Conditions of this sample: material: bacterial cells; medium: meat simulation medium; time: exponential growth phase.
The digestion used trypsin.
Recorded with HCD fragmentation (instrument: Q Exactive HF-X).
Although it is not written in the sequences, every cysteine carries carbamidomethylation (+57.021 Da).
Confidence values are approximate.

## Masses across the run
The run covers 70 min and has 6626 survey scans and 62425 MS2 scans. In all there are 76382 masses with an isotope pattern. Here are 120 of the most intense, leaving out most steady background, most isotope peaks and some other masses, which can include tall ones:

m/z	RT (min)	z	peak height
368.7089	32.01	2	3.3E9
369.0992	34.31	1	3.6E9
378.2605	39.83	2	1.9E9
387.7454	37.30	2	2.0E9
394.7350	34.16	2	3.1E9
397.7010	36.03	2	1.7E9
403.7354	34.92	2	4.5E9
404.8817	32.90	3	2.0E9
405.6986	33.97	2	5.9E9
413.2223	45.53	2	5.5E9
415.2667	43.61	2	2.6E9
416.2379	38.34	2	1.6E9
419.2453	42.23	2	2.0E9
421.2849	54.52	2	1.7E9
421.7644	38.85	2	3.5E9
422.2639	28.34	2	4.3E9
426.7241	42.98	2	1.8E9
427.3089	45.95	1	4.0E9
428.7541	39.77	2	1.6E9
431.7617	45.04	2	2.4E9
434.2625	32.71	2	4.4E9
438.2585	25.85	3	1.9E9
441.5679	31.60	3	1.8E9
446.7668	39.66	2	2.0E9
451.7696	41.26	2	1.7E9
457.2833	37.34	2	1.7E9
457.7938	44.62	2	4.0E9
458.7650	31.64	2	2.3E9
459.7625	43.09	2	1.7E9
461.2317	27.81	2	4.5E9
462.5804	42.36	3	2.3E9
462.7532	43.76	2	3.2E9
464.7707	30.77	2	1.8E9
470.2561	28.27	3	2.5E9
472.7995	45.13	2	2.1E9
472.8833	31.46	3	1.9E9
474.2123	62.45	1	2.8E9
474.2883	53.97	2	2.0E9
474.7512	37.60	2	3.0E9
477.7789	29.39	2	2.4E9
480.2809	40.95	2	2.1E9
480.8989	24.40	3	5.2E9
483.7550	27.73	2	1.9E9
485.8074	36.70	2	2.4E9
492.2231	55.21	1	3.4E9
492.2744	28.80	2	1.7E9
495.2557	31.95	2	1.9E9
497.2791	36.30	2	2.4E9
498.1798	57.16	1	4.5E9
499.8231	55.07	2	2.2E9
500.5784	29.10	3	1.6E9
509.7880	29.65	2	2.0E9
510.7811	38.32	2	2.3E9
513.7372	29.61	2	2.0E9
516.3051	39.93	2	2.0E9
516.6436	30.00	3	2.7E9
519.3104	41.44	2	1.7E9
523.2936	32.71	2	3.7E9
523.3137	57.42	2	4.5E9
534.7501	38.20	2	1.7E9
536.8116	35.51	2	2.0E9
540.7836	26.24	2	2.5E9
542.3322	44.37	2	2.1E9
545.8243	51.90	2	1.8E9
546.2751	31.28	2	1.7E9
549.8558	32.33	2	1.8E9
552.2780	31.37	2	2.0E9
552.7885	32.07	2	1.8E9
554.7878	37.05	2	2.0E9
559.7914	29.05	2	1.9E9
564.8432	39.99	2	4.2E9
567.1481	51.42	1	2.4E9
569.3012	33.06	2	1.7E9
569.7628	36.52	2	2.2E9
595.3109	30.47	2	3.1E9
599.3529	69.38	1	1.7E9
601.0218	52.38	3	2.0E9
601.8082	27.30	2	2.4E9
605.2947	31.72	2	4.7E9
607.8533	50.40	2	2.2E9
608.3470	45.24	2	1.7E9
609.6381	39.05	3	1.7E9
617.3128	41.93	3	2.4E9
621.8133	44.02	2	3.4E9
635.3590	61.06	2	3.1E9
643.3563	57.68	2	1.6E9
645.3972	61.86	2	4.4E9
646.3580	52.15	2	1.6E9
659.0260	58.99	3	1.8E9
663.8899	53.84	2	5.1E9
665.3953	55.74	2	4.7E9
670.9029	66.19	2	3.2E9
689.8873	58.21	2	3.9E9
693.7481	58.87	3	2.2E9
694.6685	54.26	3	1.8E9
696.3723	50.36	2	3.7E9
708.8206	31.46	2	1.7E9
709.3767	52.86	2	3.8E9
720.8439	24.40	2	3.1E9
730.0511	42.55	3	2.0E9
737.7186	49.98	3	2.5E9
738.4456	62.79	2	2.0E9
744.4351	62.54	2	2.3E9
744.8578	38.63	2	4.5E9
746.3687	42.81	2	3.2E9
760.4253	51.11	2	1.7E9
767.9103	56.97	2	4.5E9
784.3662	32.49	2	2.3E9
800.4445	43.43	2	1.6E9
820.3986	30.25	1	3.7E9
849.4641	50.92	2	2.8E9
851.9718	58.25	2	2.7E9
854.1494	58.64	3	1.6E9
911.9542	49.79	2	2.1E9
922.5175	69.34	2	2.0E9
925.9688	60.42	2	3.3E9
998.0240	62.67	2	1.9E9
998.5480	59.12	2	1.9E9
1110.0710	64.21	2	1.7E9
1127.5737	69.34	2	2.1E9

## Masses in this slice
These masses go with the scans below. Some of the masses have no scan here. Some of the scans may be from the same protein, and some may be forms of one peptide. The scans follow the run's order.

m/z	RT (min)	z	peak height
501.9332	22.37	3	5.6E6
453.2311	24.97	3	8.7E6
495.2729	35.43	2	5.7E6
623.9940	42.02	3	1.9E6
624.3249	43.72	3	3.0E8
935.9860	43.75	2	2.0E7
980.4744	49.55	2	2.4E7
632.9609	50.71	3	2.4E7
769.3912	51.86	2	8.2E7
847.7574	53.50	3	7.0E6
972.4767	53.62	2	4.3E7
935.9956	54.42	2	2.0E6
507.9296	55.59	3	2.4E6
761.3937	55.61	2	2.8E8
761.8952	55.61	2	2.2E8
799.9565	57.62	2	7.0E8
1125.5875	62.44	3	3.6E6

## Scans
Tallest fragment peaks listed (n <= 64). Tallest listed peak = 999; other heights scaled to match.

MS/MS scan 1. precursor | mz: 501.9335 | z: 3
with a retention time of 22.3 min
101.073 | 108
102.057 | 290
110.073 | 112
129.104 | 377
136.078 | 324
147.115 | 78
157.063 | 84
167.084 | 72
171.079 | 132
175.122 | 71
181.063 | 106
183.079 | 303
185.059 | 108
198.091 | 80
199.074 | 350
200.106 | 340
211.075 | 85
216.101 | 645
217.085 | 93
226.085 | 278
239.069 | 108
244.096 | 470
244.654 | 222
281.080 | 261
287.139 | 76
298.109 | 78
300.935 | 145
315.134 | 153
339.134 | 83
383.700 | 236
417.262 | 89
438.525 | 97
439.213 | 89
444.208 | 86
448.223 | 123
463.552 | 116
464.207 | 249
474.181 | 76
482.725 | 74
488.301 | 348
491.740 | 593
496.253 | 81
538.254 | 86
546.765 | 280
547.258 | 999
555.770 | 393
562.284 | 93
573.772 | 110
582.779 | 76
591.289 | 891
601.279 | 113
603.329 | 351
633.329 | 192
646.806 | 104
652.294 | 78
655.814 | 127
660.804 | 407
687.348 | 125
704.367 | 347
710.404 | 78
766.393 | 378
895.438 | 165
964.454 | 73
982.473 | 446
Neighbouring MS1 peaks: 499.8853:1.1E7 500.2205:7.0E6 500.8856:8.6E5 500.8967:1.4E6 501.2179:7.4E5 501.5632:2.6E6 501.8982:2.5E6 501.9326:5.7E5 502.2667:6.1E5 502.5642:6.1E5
First choice: KEADDKIAAESQAK [90%]
From: Putative host cell surface-exposed lipoprotein Ltp-like HTH region domain-containing protein (CKN69_11870, A0A7Z8G3E2)
Explained peaks:
mz,ion
147.115,y1
633.329,y6
704.367,y7
129.104,y1-H2O
496.253,precursor-NH3^3+
101.073,imm. Q
102.057,imm. E

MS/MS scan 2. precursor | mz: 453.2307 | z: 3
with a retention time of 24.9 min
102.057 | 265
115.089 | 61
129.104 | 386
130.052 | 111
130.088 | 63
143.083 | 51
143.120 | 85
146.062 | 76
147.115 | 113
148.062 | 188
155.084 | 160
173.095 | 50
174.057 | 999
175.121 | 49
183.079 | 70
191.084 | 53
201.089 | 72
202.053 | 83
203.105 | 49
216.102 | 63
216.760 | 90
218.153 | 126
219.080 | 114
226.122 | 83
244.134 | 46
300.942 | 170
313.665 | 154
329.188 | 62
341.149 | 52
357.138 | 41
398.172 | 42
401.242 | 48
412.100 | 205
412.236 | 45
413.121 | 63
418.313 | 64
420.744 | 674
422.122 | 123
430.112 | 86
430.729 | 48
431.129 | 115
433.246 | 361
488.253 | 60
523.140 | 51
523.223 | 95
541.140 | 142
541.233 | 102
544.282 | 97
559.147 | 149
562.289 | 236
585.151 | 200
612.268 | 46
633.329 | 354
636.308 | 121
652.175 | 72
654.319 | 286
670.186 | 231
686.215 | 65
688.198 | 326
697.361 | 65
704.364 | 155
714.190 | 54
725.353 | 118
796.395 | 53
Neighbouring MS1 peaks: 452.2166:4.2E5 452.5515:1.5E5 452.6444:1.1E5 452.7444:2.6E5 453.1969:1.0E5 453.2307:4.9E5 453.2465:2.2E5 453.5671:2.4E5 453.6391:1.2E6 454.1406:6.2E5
First choice: EADD[-18.0106]KIAAESQAK [45%] or EAD[-18.0106]DKIAAESQAK [40%]
The fragments leave the site open.
From: Putative host cell surface-exposed lipoprotein Ltp-like HTH region domain-containing protein (CKN69_11870, A0A7Z8G3E2)
Explained peaks (top candidate):
mz,ion
147.115,y1
218.153,y2
433.246,y4
562.289,y5
633.329,y6
704.364,y7
201.089,b2
541.233,b5
654.319,b6
725.353,b7
796.395,b8
129.104,y1-H2O
130.088,y1-NH3
329.188,y3-NH3
544.282,y5-H2O
183.079,b2-H2O
523.223,b5-H2O
636.308,b6-H2O
102.057,a1
173.095,a2
697.361,a7
341.149,int. DD[-18.0106]K

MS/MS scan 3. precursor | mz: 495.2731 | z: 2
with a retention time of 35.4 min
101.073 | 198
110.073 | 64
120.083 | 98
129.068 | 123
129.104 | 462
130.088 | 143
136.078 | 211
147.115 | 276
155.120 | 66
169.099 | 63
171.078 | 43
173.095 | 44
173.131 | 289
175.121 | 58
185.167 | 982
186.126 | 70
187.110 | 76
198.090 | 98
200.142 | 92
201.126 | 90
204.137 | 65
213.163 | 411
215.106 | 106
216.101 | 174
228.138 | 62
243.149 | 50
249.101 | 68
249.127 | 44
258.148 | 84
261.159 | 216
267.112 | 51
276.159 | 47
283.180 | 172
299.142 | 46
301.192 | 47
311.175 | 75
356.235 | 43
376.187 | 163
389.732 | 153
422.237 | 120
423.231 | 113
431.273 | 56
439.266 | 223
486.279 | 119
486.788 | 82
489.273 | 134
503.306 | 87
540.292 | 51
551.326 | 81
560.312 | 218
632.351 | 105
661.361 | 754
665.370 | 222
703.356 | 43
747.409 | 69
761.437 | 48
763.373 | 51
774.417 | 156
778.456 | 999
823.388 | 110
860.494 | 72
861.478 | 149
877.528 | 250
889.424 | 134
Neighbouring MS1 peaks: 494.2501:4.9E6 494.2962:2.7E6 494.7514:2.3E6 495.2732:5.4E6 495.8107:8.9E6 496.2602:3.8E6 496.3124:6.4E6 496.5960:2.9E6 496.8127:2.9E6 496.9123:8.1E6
First choice: GASITAIDGGK [99%]
From: Acetate kinase (ackA, A0AAW9K028)
Explained peaks:
mz,ion
147.115,y1
204.137,y2
261.159,y3
376.187,y4
489.273,y5
560.312,y6
661.361,y7
861.478,y9
129.068,b2
216.101,b3
129.104,y1-H2O
130.088,y1-NH3
186.126,y2-H2O
187.110,y2-NH3
243.149,y3-H2O
422.237,y9-H2O^2+
198.090,b3-H2O
311.175,b4-H2O
101.073,a2

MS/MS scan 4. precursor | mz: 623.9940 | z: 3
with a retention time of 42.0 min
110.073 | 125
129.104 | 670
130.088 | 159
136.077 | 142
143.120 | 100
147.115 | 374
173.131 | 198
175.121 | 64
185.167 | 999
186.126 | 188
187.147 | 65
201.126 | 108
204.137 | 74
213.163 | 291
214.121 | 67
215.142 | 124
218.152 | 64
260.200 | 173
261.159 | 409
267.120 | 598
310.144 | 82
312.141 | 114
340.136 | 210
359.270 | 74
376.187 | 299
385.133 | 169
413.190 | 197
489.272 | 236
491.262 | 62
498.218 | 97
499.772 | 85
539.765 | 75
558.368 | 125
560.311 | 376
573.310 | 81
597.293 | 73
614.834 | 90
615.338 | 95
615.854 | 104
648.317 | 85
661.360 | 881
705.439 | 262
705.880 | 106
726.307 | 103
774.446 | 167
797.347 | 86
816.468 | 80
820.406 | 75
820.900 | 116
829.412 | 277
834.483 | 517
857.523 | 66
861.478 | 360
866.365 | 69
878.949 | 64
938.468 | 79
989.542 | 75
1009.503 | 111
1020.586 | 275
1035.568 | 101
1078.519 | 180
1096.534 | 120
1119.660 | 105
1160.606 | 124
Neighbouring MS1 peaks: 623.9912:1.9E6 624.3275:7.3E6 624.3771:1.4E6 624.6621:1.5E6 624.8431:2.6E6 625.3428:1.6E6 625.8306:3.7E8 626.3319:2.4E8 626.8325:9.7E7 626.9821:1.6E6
Compared with scan 3, the neutral mass is about 880.43 Da heavier. Shared peaks include that scan's y1, y2, y3, y4, y5, y6, y7 and y9. Moved by the same mass: that scan's b2 to 1009.503 (b10 here), b3 to 1096.534 (b11 here).
First choice: LVSCHLGNGASITAIDGGK [99%]
From: Acetate kinase (ackA, A0AAW9K028)
Explained peaks:
mz,ion
147.115,y1
204.137,y2
261.159,y3
376.187,y4
489.272,y5
560.311,y6
661.360,y7
774.446,y8
861.478,y9
989.542,y11
1160.606,y13
705.880,y15^2+
829.412,y17^2+
878.949,y18^2+
213.163,b2
597.293,b5
938.468,b9
1009.503,b10
1096.534,b11
129.104,y1-H2O
130.088,y1-NH3
186.126,y2-H2O
820.406,y17-H2O^2+
820.900,y17-NH3^2+
1078.519,b11-H2O
539.765,b11-H2O^2+
185.167,a2
173.131,int. SI-CO
187.147,int. IT-CO
201.126,int. SI
215.142,int. IT
385.133,int. SCH
498.218,int. SCHL
110.073,imm. H

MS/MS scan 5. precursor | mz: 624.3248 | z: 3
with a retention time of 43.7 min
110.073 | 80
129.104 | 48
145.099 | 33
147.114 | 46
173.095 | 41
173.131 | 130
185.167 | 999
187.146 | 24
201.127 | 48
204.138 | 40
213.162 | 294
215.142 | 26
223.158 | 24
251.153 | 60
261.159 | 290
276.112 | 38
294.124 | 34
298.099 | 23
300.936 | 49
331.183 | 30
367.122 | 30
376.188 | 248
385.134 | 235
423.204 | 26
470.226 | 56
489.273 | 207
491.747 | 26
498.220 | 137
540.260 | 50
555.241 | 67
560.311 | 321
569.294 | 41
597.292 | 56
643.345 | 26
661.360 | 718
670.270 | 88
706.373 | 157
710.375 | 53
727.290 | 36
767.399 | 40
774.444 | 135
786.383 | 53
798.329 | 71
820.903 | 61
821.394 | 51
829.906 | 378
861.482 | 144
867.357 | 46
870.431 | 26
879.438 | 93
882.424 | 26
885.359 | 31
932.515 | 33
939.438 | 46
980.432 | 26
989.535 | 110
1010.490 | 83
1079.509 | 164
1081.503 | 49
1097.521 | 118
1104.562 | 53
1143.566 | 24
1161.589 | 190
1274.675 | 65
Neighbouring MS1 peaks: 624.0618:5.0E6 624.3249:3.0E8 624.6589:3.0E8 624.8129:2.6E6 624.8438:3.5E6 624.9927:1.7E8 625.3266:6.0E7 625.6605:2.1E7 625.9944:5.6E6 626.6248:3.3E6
Compared with scan 4, the neutral mass is about 0.99 Da heavier. Shared peaks include scan 4's y3, y4, y5, y6, y7, y8, y9 and y11. Moved by the same mass, divided by the ion's charge: that scan's b10 to 1010.490, b11 to 1097.521, y13 to 1161.589, y15^2+ to 706.373, y17^2+ to 829.906.
First choice: LVSCHLGN[+0.9840]GASITAIDGGK [99%]
From: Acetate kinase (ackA, A0AAW9K028)
Explained peaks:
mz,ion
147.114,y1
204.138,y2
261.159,y3
376.188,y4
489.273,y5
560.311,y6
661.360,y7
331.183,y7^2+
774.444,y8
861.482,y9
932.515,y10
989.535,y11
1104.562,y12
1161.589,y13
1274.675,y14
706.373,y15^2+
786.383,y16^2+
829.906,y17^2+
879.438,y18^2+
213.162,b2
597.292,b5
710.375,b6
767.399,b7
882.424,b8
939.438,b9
470.226,b9^2+
1010.490,b10
1097.521,b11
129.104,y1-H2O
643.345,y7-H2O
1143.566,y13-H2O
820.903,y17-H2O^2+
821.394,y17-NH3^2+
870.431,y18-H2O^2+
1079.509,b11-H2O
540.260,b11-H2O^2+
185.167,a2
569.294,a5
145.099,int. TA-CO
173.095,int. TA
173.131,int. SI-CO
187.146,int. IT-CO
201.127,int. SI
215.142,int. IT
223.158,int. HL-CO
251.153,int. HL
298.099,int. CH
367.122,int. SCH-H2O
385.134,int. SCH
423.204,int. HLGN[+0.9840]
498.220,int. SCHL
110.073,imm. H

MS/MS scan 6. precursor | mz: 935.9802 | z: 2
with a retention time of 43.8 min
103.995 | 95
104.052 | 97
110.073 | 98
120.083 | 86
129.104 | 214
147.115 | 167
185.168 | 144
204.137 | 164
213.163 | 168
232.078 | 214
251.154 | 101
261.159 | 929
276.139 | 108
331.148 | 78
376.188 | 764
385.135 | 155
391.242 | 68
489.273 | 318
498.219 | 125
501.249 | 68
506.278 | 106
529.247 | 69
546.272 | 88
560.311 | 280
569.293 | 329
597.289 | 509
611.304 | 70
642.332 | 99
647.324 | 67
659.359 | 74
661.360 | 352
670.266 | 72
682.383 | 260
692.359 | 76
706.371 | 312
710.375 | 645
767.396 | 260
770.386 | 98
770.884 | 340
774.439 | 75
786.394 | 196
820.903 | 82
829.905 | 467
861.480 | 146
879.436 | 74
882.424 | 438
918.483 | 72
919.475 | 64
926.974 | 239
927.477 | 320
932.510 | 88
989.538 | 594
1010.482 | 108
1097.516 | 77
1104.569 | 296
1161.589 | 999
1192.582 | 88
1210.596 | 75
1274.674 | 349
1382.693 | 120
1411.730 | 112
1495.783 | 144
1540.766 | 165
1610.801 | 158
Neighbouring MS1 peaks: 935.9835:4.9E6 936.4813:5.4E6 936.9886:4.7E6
The same neutral mass as scan 5, in a different charge state and at about the same time. Shared peaks include scan 5's y11, y12, y13, y14, y15^2+, y16^2+, y17^2+ and y18^2+.
First choice: LVSCHLGN[+0.9840]GASITAIDGGK [99%]
From: Acetate kinase (ackA, A0AAW9K028)
Explained peaks:
mz,ion
147.115,y1
204.137,y2
261.159,y3
376.188,y4
489.273,y5
560.311,y6
661.360,y7
774.439,y8
861.480,y9
932.510,y10
989.538,y11
1104.569,y12
1161.589,y13
1274.674,y14
1411.730,y15
706.371,y15^2+
786.394,y16^2+
829.905,y17^2+
879.436,y18^2+
213.163,b2
597.289,b5
710.375,b6
767.396,b7
882.424,b8
1010.482,b10
1097.516,b11
1210.596,b12
1382.693,b14
1495.783,b15
1610.801,b16
129.104,y1-H2O
820.903,y17-H2O^2+
692.359,b6-H2O
1192.582,b12-H2O
647.324,b13-H2O^2+
185.168,a2
569.293,a5
682.383,a6
926.974,precursor-H2O^2+
927.477,precursor-NH3^2+
251.154,int. HL
385.135,int. SCH
498.219,int. SCHL
110.073,imm. H

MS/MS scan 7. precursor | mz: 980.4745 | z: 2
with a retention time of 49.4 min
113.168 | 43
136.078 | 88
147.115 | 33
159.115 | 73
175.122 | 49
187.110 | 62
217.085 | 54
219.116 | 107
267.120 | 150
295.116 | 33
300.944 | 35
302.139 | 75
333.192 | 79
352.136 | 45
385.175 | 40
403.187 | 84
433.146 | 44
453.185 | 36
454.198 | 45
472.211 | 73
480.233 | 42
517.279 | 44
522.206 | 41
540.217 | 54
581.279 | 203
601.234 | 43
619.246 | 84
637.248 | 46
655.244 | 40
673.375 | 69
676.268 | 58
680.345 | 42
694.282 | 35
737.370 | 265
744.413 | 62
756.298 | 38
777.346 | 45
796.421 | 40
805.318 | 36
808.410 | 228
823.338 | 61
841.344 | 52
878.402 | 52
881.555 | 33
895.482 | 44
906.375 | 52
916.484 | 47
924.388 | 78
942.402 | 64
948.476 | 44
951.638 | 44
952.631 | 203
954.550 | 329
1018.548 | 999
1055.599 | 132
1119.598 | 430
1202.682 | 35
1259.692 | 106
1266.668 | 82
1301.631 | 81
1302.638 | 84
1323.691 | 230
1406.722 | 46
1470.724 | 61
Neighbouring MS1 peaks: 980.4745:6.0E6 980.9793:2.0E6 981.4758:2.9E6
First choice: SVDTSM[+15.9949]GFTPLAGVTM[+15.9949]GTR [99%]
From: Acetate kinase (ackA, A0AAW9K028)
Explained peaks:
mz,ion
175.122,y1
333.192,y3
480.233,y4
581.279,y5
680.345,y6
737.370,y7
808.410,y8
1018.548,y10
1119.598,y11
1266.668,y12
1323.691,y13
1470.724,y14
187.110,b2
302.139,b3
403.187,b4
694.282,b7
841.344,b8
942.402,b9
517.279,y5-CH4SO
673.375,y7-CH4SO
744.413,y8-CH4SO
954.550,y10-CH4SO
1055.599,y11-CH4SO
1259.692,y13-CH4SO
1406.722,y14-CH4SO
385.175,b4-H2O
472.211,b5-H2O
619.246,b6-H2O
676.268,b7-H2O
823.338,b8-H2O
878.402,b9-CH4SO
924.388,b9-H2O
159.115,a2
948.476,precursor-CH4SO^2+
217.085,int. DT
352.136,int. M[+15.9949]GF
453.185,int. M[+15.9949]GFT

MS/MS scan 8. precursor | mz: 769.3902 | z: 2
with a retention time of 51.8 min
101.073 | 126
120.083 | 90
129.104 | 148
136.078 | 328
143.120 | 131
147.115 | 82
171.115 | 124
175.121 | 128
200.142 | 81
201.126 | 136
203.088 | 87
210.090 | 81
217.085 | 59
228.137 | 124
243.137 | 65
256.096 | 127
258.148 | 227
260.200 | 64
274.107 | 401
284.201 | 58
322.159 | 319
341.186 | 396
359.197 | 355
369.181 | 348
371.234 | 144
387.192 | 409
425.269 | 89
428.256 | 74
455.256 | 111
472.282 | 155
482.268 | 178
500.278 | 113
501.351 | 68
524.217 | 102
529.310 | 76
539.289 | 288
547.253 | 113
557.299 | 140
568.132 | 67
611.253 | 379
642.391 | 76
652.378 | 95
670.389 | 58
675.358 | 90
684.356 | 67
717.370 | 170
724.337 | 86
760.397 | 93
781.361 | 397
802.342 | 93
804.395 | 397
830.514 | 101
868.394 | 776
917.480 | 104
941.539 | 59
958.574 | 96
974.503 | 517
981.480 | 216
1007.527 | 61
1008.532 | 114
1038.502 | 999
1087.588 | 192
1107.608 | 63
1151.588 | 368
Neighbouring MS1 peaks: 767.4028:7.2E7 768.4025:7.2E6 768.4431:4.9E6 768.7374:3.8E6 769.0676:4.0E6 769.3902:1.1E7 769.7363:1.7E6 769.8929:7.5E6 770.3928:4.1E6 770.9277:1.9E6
First choice: ESGLLGLSGISSDM[+15.9949]R [99%]
From: Acetate kinase (ackA, A0AAW9K028)
Explained peaks:
mz,ion
175.121,y1
322.159,y2
524.217,y4
611.253,y5
724.337,y6
781.361,y7
868.394,y8
981.480,y9
1038.502,y10
1151.588,y11
217.085,b2
274.107,b3
387.192,b4
500.278,b5
557.299,b6
670.389,b7
547.253,y5-CH4SO
804.395,y8-CH4SO
917.480,y9-CH4SO
974.503,y10-CH4SO
1087.588,y11-CH4SO
256.096,b3-H2O
369.181,b4-H2O
482.268,b5-H2O
539.289,b6-H2O
652.378,b7-H2O
359.197,a4
472.282,a5
642.391,a7
143.120,int. GL-CO
171.115,int. GL
201.126,int. LS
258.148,int. SGL
284.201,int. GLL
371.234,int. SGLL

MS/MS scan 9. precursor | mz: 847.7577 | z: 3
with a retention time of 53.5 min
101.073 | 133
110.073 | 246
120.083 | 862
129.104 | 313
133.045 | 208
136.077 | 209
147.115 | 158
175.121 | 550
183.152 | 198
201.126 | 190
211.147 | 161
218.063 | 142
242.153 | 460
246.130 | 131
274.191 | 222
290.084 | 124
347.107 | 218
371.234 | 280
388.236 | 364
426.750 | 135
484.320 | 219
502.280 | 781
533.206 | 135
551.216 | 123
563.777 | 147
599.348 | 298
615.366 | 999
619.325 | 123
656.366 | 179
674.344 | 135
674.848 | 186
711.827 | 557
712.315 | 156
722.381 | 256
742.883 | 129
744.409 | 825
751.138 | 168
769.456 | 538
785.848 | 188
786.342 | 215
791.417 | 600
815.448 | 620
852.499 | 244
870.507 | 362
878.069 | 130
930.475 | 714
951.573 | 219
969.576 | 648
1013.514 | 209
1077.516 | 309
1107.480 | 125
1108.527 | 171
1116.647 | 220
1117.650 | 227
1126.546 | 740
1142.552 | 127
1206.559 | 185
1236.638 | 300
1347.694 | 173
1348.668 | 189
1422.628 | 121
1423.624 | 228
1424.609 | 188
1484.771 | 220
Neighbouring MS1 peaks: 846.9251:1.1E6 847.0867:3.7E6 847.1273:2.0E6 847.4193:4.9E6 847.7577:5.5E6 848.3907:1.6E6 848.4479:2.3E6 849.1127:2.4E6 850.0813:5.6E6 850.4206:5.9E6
First choice: KEIIDGITVFGCEM[+15.9949]DAELNNVR with an M+2 precursor [99%]
From: Acetate kinase (ackA, A0AAW9K028)
Explained peaks:
mz,ion
175.121,y1
274.191,y2
388.236,y3
502.280,y4
615.366,y5
744.409,y6
815.448,y7
930.475,y8
1077.516,y9
1206.559,y10
1423.624,y12
712.315,y12^2+
785.848,y13^2+
371.234,b3
484.320,b4
599.348,b5
656.366,b6
769.456,b7
870.507,b8
969.576,b9
1116.647,b10
1013.514,y9-CH4SO
852.499,b8-H2O
426.750,b8-H2O^2+
951.573,b9-H2O
201.126,int. TV
218.063,int. GC
290.084,int. CE
347.107,int. GCE
120.083,imm. F
133.045,imm. C(cam)
1117.650,b10 iso1

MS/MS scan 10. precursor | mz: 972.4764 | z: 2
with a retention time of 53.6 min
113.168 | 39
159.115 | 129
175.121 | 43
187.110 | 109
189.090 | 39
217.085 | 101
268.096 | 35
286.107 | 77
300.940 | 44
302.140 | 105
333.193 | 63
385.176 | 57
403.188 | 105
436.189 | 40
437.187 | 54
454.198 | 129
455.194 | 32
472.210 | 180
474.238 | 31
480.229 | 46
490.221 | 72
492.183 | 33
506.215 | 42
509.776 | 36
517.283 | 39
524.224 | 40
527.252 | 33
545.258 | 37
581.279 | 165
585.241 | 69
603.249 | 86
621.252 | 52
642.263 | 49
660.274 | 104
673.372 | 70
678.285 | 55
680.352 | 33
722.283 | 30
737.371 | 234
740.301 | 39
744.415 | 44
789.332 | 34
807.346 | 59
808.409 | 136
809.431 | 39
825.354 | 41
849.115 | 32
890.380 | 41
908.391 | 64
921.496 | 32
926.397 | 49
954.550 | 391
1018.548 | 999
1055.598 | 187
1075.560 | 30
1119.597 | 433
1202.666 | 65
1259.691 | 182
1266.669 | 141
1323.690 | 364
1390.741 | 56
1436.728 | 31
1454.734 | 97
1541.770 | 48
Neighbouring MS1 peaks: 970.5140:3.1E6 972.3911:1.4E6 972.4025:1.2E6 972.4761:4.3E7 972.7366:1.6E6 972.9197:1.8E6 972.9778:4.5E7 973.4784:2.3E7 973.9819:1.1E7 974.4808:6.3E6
Against scan 7, this peptide measures about 16.00 Da lighter. Shared peaks include that scan's y5, y6, y7, y8, y10, y11, y12 and y13. Moved by the same mass: scan 7's b7 to 678.285, b8 to 825.354, b9 to 926.397, y14 to 1454.734.
First choice: SVDTSMGFTPLAGVTM[+15.9949]GTR [99%]
From: Acetate kinase (ackA, A0AAW9K028)
Explained peaks:
mz,ion
175.121,y1
333.193,y3
480.229,y4
581.279,y5
680.352,y6
737.371,y7
808.409,y8
921.496,y9
1018.548,y10
509.776,y10^2+
1119.597,y11
1266.669,y12
1323.690,y13
1454.734,y14
1541.770,y15
187.110,b2
302.140,b3
403.188,b4
490.221,b5
678.285,b7
825.354,b8
926.397,b9
517.283,y5-CH4SO
673.372,y7-CH4SO
744.415,y8-CH4SO
954.550,y10-CH4SO
1055.598,y11-CH4SO
1202.666,y12-CH4SO
1259.691,y13-CH4SO
1390.741,y14-CH4SO
1436.728,y14-H2O
385.176,b4-H2O
472.210,b5-H2O
603.249,b6-H2O
660.274,b7-H2O
807.346,b8-H2O
908.391,b9-H2O
159.115,a2
189.090,int. TS
217.085,int. DT

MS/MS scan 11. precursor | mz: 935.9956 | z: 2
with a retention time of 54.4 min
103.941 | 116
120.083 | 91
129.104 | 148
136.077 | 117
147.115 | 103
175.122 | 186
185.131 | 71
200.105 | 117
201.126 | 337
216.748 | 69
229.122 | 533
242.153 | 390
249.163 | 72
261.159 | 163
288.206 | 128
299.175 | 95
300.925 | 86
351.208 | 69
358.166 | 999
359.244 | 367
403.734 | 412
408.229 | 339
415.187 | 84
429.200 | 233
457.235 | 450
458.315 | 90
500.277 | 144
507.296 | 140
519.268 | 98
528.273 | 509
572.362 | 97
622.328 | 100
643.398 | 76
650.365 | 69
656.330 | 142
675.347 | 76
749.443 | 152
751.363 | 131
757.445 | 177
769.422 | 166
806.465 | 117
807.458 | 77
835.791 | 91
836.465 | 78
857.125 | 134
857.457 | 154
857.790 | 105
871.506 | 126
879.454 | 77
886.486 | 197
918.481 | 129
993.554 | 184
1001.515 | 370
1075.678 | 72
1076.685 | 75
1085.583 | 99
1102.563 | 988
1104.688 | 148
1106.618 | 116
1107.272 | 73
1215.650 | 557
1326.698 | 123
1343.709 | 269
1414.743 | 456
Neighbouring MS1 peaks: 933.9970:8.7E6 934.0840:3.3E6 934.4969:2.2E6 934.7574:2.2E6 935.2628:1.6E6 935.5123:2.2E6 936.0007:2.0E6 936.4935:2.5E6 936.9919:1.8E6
First choice: DLEVAQLTDENANVALR [99%]
From: Acetate kinase (ackA, A0AAW9K028)
Explained peaks:
mz,ion
175.122,y1
288.206,y2
359.244,y3
458.315,y4
572.362,y5
643.398,y6
757.445,y7
886.486,y8
1001.515,y9
1102.563,y10
1215.650,y11
1343.709,y12
1414.743,y13
229.122,b2
358.166,b3
457.235,b4
528.273,b5
656.330,b6
769.422,b7
201.126,a2
500.277,a5
185.131,int. AL
200.105,int. AQ
242.153,int. QL
299.175,int. VAQ

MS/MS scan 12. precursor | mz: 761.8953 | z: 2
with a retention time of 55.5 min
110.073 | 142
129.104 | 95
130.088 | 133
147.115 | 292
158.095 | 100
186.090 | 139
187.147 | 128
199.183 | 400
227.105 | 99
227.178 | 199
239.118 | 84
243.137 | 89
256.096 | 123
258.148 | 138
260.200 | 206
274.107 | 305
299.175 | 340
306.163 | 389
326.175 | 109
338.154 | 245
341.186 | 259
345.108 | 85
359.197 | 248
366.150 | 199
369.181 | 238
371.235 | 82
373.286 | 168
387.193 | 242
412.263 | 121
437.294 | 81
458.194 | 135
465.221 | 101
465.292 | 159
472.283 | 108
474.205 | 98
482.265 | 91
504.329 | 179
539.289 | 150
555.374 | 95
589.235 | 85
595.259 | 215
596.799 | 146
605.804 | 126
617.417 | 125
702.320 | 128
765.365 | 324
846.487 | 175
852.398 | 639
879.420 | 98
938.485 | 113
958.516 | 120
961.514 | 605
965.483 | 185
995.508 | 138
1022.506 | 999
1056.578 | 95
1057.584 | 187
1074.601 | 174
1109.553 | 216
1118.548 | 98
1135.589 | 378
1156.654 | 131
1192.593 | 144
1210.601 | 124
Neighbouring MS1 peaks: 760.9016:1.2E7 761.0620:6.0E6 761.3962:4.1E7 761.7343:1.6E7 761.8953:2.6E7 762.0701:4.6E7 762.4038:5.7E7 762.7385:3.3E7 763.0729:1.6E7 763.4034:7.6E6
First choice: ESGLLGLSGISSDMR with an M+1 precursor [99%]
From: Acetate kinase (ackA, A0AAW9K028)
Explained peaks:
mz,ion
306.163,y2
595.259,y5
765.365,y7
852.398,y8
965.483,y9
1022.506,y10
1135.589,y11
274.107,b3
387.193,b4
158.095,y1-NH3
256.096,b3-H2O
369.181,b4-H2O
482.265,b5-H2O
539.289,b6-H2O
359.197,a4
258.148,int. SGL
371.235,int. SGLL

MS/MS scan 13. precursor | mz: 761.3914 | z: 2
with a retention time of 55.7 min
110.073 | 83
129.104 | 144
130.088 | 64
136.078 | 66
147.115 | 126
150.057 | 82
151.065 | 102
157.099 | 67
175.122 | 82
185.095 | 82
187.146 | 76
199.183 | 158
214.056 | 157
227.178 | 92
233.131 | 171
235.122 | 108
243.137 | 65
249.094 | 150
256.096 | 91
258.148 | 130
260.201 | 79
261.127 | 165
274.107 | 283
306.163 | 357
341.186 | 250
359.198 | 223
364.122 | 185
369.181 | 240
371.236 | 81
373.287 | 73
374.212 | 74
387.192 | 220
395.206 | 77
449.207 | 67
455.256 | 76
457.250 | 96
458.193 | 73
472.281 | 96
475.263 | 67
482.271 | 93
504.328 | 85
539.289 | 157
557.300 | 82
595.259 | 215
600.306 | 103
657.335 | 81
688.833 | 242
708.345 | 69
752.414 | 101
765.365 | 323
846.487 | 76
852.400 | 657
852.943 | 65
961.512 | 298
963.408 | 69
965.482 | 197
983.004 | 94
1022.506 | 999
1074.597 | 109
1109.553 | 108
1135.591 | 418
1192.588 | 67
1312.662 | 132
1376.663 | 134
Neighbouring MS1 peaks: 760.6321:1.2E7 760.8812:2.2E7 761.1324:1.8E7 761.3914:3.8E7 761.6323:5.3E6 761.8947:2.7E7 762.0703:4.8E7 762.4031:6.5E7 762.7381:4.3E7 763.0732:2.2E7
Compared with scan 8, the neutral mass is about 16.00 Da lighter. Shared peaks include that scan's b3, b4, b6 and y1. Shifted by that mass: scan 8's y2 to 306.163, y5 to 595.259, y6 to 708.345, y7 to 765.365, y8 to 852.400.
First choice: ESGLLGLSGISSDMR [99%]
From: Acetate kinase (ackA, A0AAW9K028)
Explained peaks:
mz,ion
175.122,y1
306.163,y2
595.259,y5
708.345,y6
765.365,y7
852.400,y8
965.482,y9
1022.506,y10
1135.591,y11
274.107,b3
387.192,b4
557.300,b6
256.096,b3-H2O
369.181,b4-H2O
482.271,b5-H2O
539.289,b6-H2O
359.198,a4
258.148,int. SGL
371.236,int. SGLL
Further peaks fit a co-eluting peptide: IITHPNFNGNTLDNDIMLIK (3+), giving y1 147.115, b2 227.178, y2 260.201, y3 373.287, y4 504.328, y7 846.487, y8 961.512, y9 1074.597

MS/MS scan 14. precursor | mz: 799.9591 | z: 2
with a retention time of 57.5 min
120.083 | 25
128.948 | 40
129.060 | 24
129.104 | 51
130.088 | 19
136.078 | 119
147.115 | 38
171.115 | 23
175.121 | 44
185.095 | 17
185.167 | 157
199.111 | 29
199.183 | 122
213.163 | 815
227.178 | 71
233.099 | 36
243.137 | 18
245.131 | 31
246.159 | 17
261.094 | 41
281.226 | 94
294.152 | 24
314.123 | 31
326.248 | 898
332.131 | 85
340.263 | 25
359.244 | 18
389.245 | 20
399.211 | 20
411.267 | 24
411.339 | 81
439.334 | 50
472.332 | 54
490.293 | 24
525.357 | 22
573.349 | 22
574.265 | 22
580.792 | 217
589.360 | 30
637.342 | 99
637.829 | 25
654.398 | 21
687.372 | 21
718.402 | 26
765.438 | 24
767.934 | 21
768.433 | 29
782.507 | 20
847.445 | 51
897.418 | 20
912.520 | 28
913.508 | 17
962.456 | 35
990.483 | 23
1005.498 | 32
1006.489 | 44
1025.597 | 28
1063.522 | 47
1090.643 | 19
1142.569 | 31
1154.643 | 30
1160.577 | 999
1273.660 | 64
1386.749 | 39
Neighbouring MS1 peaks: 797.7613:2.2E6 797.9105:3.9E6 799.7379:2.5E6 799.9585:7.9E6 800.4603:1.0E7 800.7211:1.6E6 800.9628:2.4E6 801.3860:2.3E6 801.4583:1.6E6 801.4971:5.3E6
First choice: VLLIPTDEEVMIAR [99%]
From: Acetate kinase (ackA, A0AAW9K028)
Explained peaks:
mz,ion
175.121,y1
246.159,y2
359.244,y3
589.360,y5
718.402,y6
847.445,y7
1063.522,y9
1160.577,y10
580.792,y10^2+
1273.660,y11
1386.749,y12
213.163,b2
326.248,b3
439.334,b4
1142.569,y10-H2O
185.167,a2
411.339,a4
171.115,int. PT-CO
199.111,int. PT
199.183,int. LL-CO
227.178,int. LL
340.263,int. LLI

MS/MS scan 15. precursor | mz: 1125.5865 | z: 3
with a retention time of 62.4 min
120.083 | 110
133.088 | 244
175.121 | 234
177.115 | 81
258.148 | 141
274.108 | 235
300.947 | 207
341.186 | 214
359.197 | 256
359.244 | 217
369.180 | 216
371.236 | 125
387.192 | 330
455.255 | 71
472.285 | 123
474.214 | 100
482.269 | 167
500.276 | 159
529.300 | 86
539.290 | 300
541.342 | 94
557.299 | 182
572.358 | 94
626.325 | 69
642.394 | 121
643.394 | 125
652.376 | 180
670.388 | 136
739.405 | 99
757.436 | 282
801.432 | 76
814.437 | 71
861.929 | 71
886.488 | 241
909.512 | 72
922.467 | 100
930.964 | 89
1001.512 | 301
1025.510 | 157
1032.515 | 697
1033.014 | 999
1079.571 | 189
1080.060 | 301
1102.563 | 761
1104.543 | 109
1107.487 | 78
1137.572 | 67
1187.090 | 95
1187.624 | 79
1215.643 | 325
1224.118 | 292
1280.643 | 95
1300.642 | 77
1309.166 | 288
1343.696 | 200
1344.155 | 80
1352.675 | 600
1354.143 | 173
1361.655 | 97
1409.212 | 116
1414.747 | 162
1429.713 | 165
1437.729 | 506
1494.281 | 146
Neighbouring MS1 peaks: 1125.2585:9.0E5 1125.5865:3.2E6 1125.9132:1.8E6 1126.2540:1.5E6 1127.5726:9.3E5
First choice: ESGLLGLSGISSDMRDLEVAQLTDENANVALR with an M+1 precursor [99%]
From: Acetate kinase (ackA, A0AAW9K028)
Explained peaks:
mz,ion
175.121,y1
359.244,y3
572.358,y5
643.394,y6
757.436,y7
886.488,y8
1001.512,y9
1102.563,y10
1215.643,y11
1343.696,y12
1414.747,y13
1079.571,y19^2+
1224.118,y22^2+
1280.643,y23^2+
1309.166,y24^2+
1352.675,y25^2+
1409.212,y26^2+
1437.729,y27^2+
1494.281,y28^2+
274.108,b3
387.192,b4
500.276,b5
557.299,b6
670.388,b7
814.437,b9
930.964,b18^2+
1080.060,b21^2+
1344.155,y25-NH3^2+
369.180,b4-H2O
482.269,b5-H2O
539.290,b6-H2O
652.376,b7-H2O
739.405,b8-H2O
909.512,b10-H2O
1300.642,b25-NH3^2+
359.197,a4
472.285,a5
529.300,a6
258.148,int. SGL
371.236,int. SGLL

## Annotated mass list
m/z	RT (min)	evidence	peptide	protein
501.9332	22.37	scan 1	KEADDKIAAESQAK	Putative host cell surface-exposed lipoprotein Ltp-like HTH region domain-containing protein (A0A7Z8G3E2)
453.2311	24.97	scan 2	EADD[-18.0106]KIAAESQAK (site uncertain)	Putative host cell surface-exposed lipoprotein Ltp-like HTH region domain-containing protein (A0A7Z8G3E2)
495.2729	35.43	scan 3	GASITAIDGGK	ackA
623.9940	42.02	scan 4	LVSCHLGNGASITAIDGGK	ackA
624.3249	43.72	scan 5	LVSCHLGN[+0.9840]GASITAIDGGK	ackA
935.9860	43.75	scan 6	LVSCHLGN[+0.9840]GASITAIDGGK	ackA
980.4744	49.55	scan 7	SVDTSM[+15.9949]GFTPLAGVTM[+15.9949]GTR	ackA
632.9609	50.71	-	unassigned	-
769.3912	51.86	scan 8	ESGLLGLSGISSDM[+15.9949]R	ackA
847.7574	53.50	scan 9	KEIIDGITVFGCEM[+15.9949]DAELNNVR with an M+2 precursor	ackA
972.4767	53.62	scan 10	SVDTSMGFTPLAGVTM[+15.9949]GTR	ackA
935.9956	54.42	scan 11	DLEVAQLTDENANVALR	ackA
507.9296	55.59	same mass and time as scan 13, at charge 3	ESGLLGLSGISSDMR	ackA
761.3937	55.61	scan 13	ESGLLGLSGISSDMR	ackA
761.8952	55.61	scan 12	ESGLLGLSGISSDMR with an M+1 precursor	ackA
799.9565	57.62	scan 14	VLLIPTDEEVMIAR	ackA
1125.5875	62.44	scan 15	ESGLLGLSGISSDMRDLEVAQLTDENANVALR with an M+1 precursor	ackA

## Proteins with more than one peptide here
- Scans 1 and 2: 2 peptides of Putative host cell surface-exposed lipoprotein Ltp-like HTH region domain-containing protein (CKN69_11870, A0A7Z8G3E2). These scans cover residues 63-76 of its 190 residues.
- Scans 3, 4, 5, 6, 7, 8, 9, 10, 11, 12, 13, 14 and 15: 8 peptides of Acetate kinase (ackA, A0AAW9K028). These scans cover residues 203-240, 271-302, 340-361 and 376-389 of its 396 residues.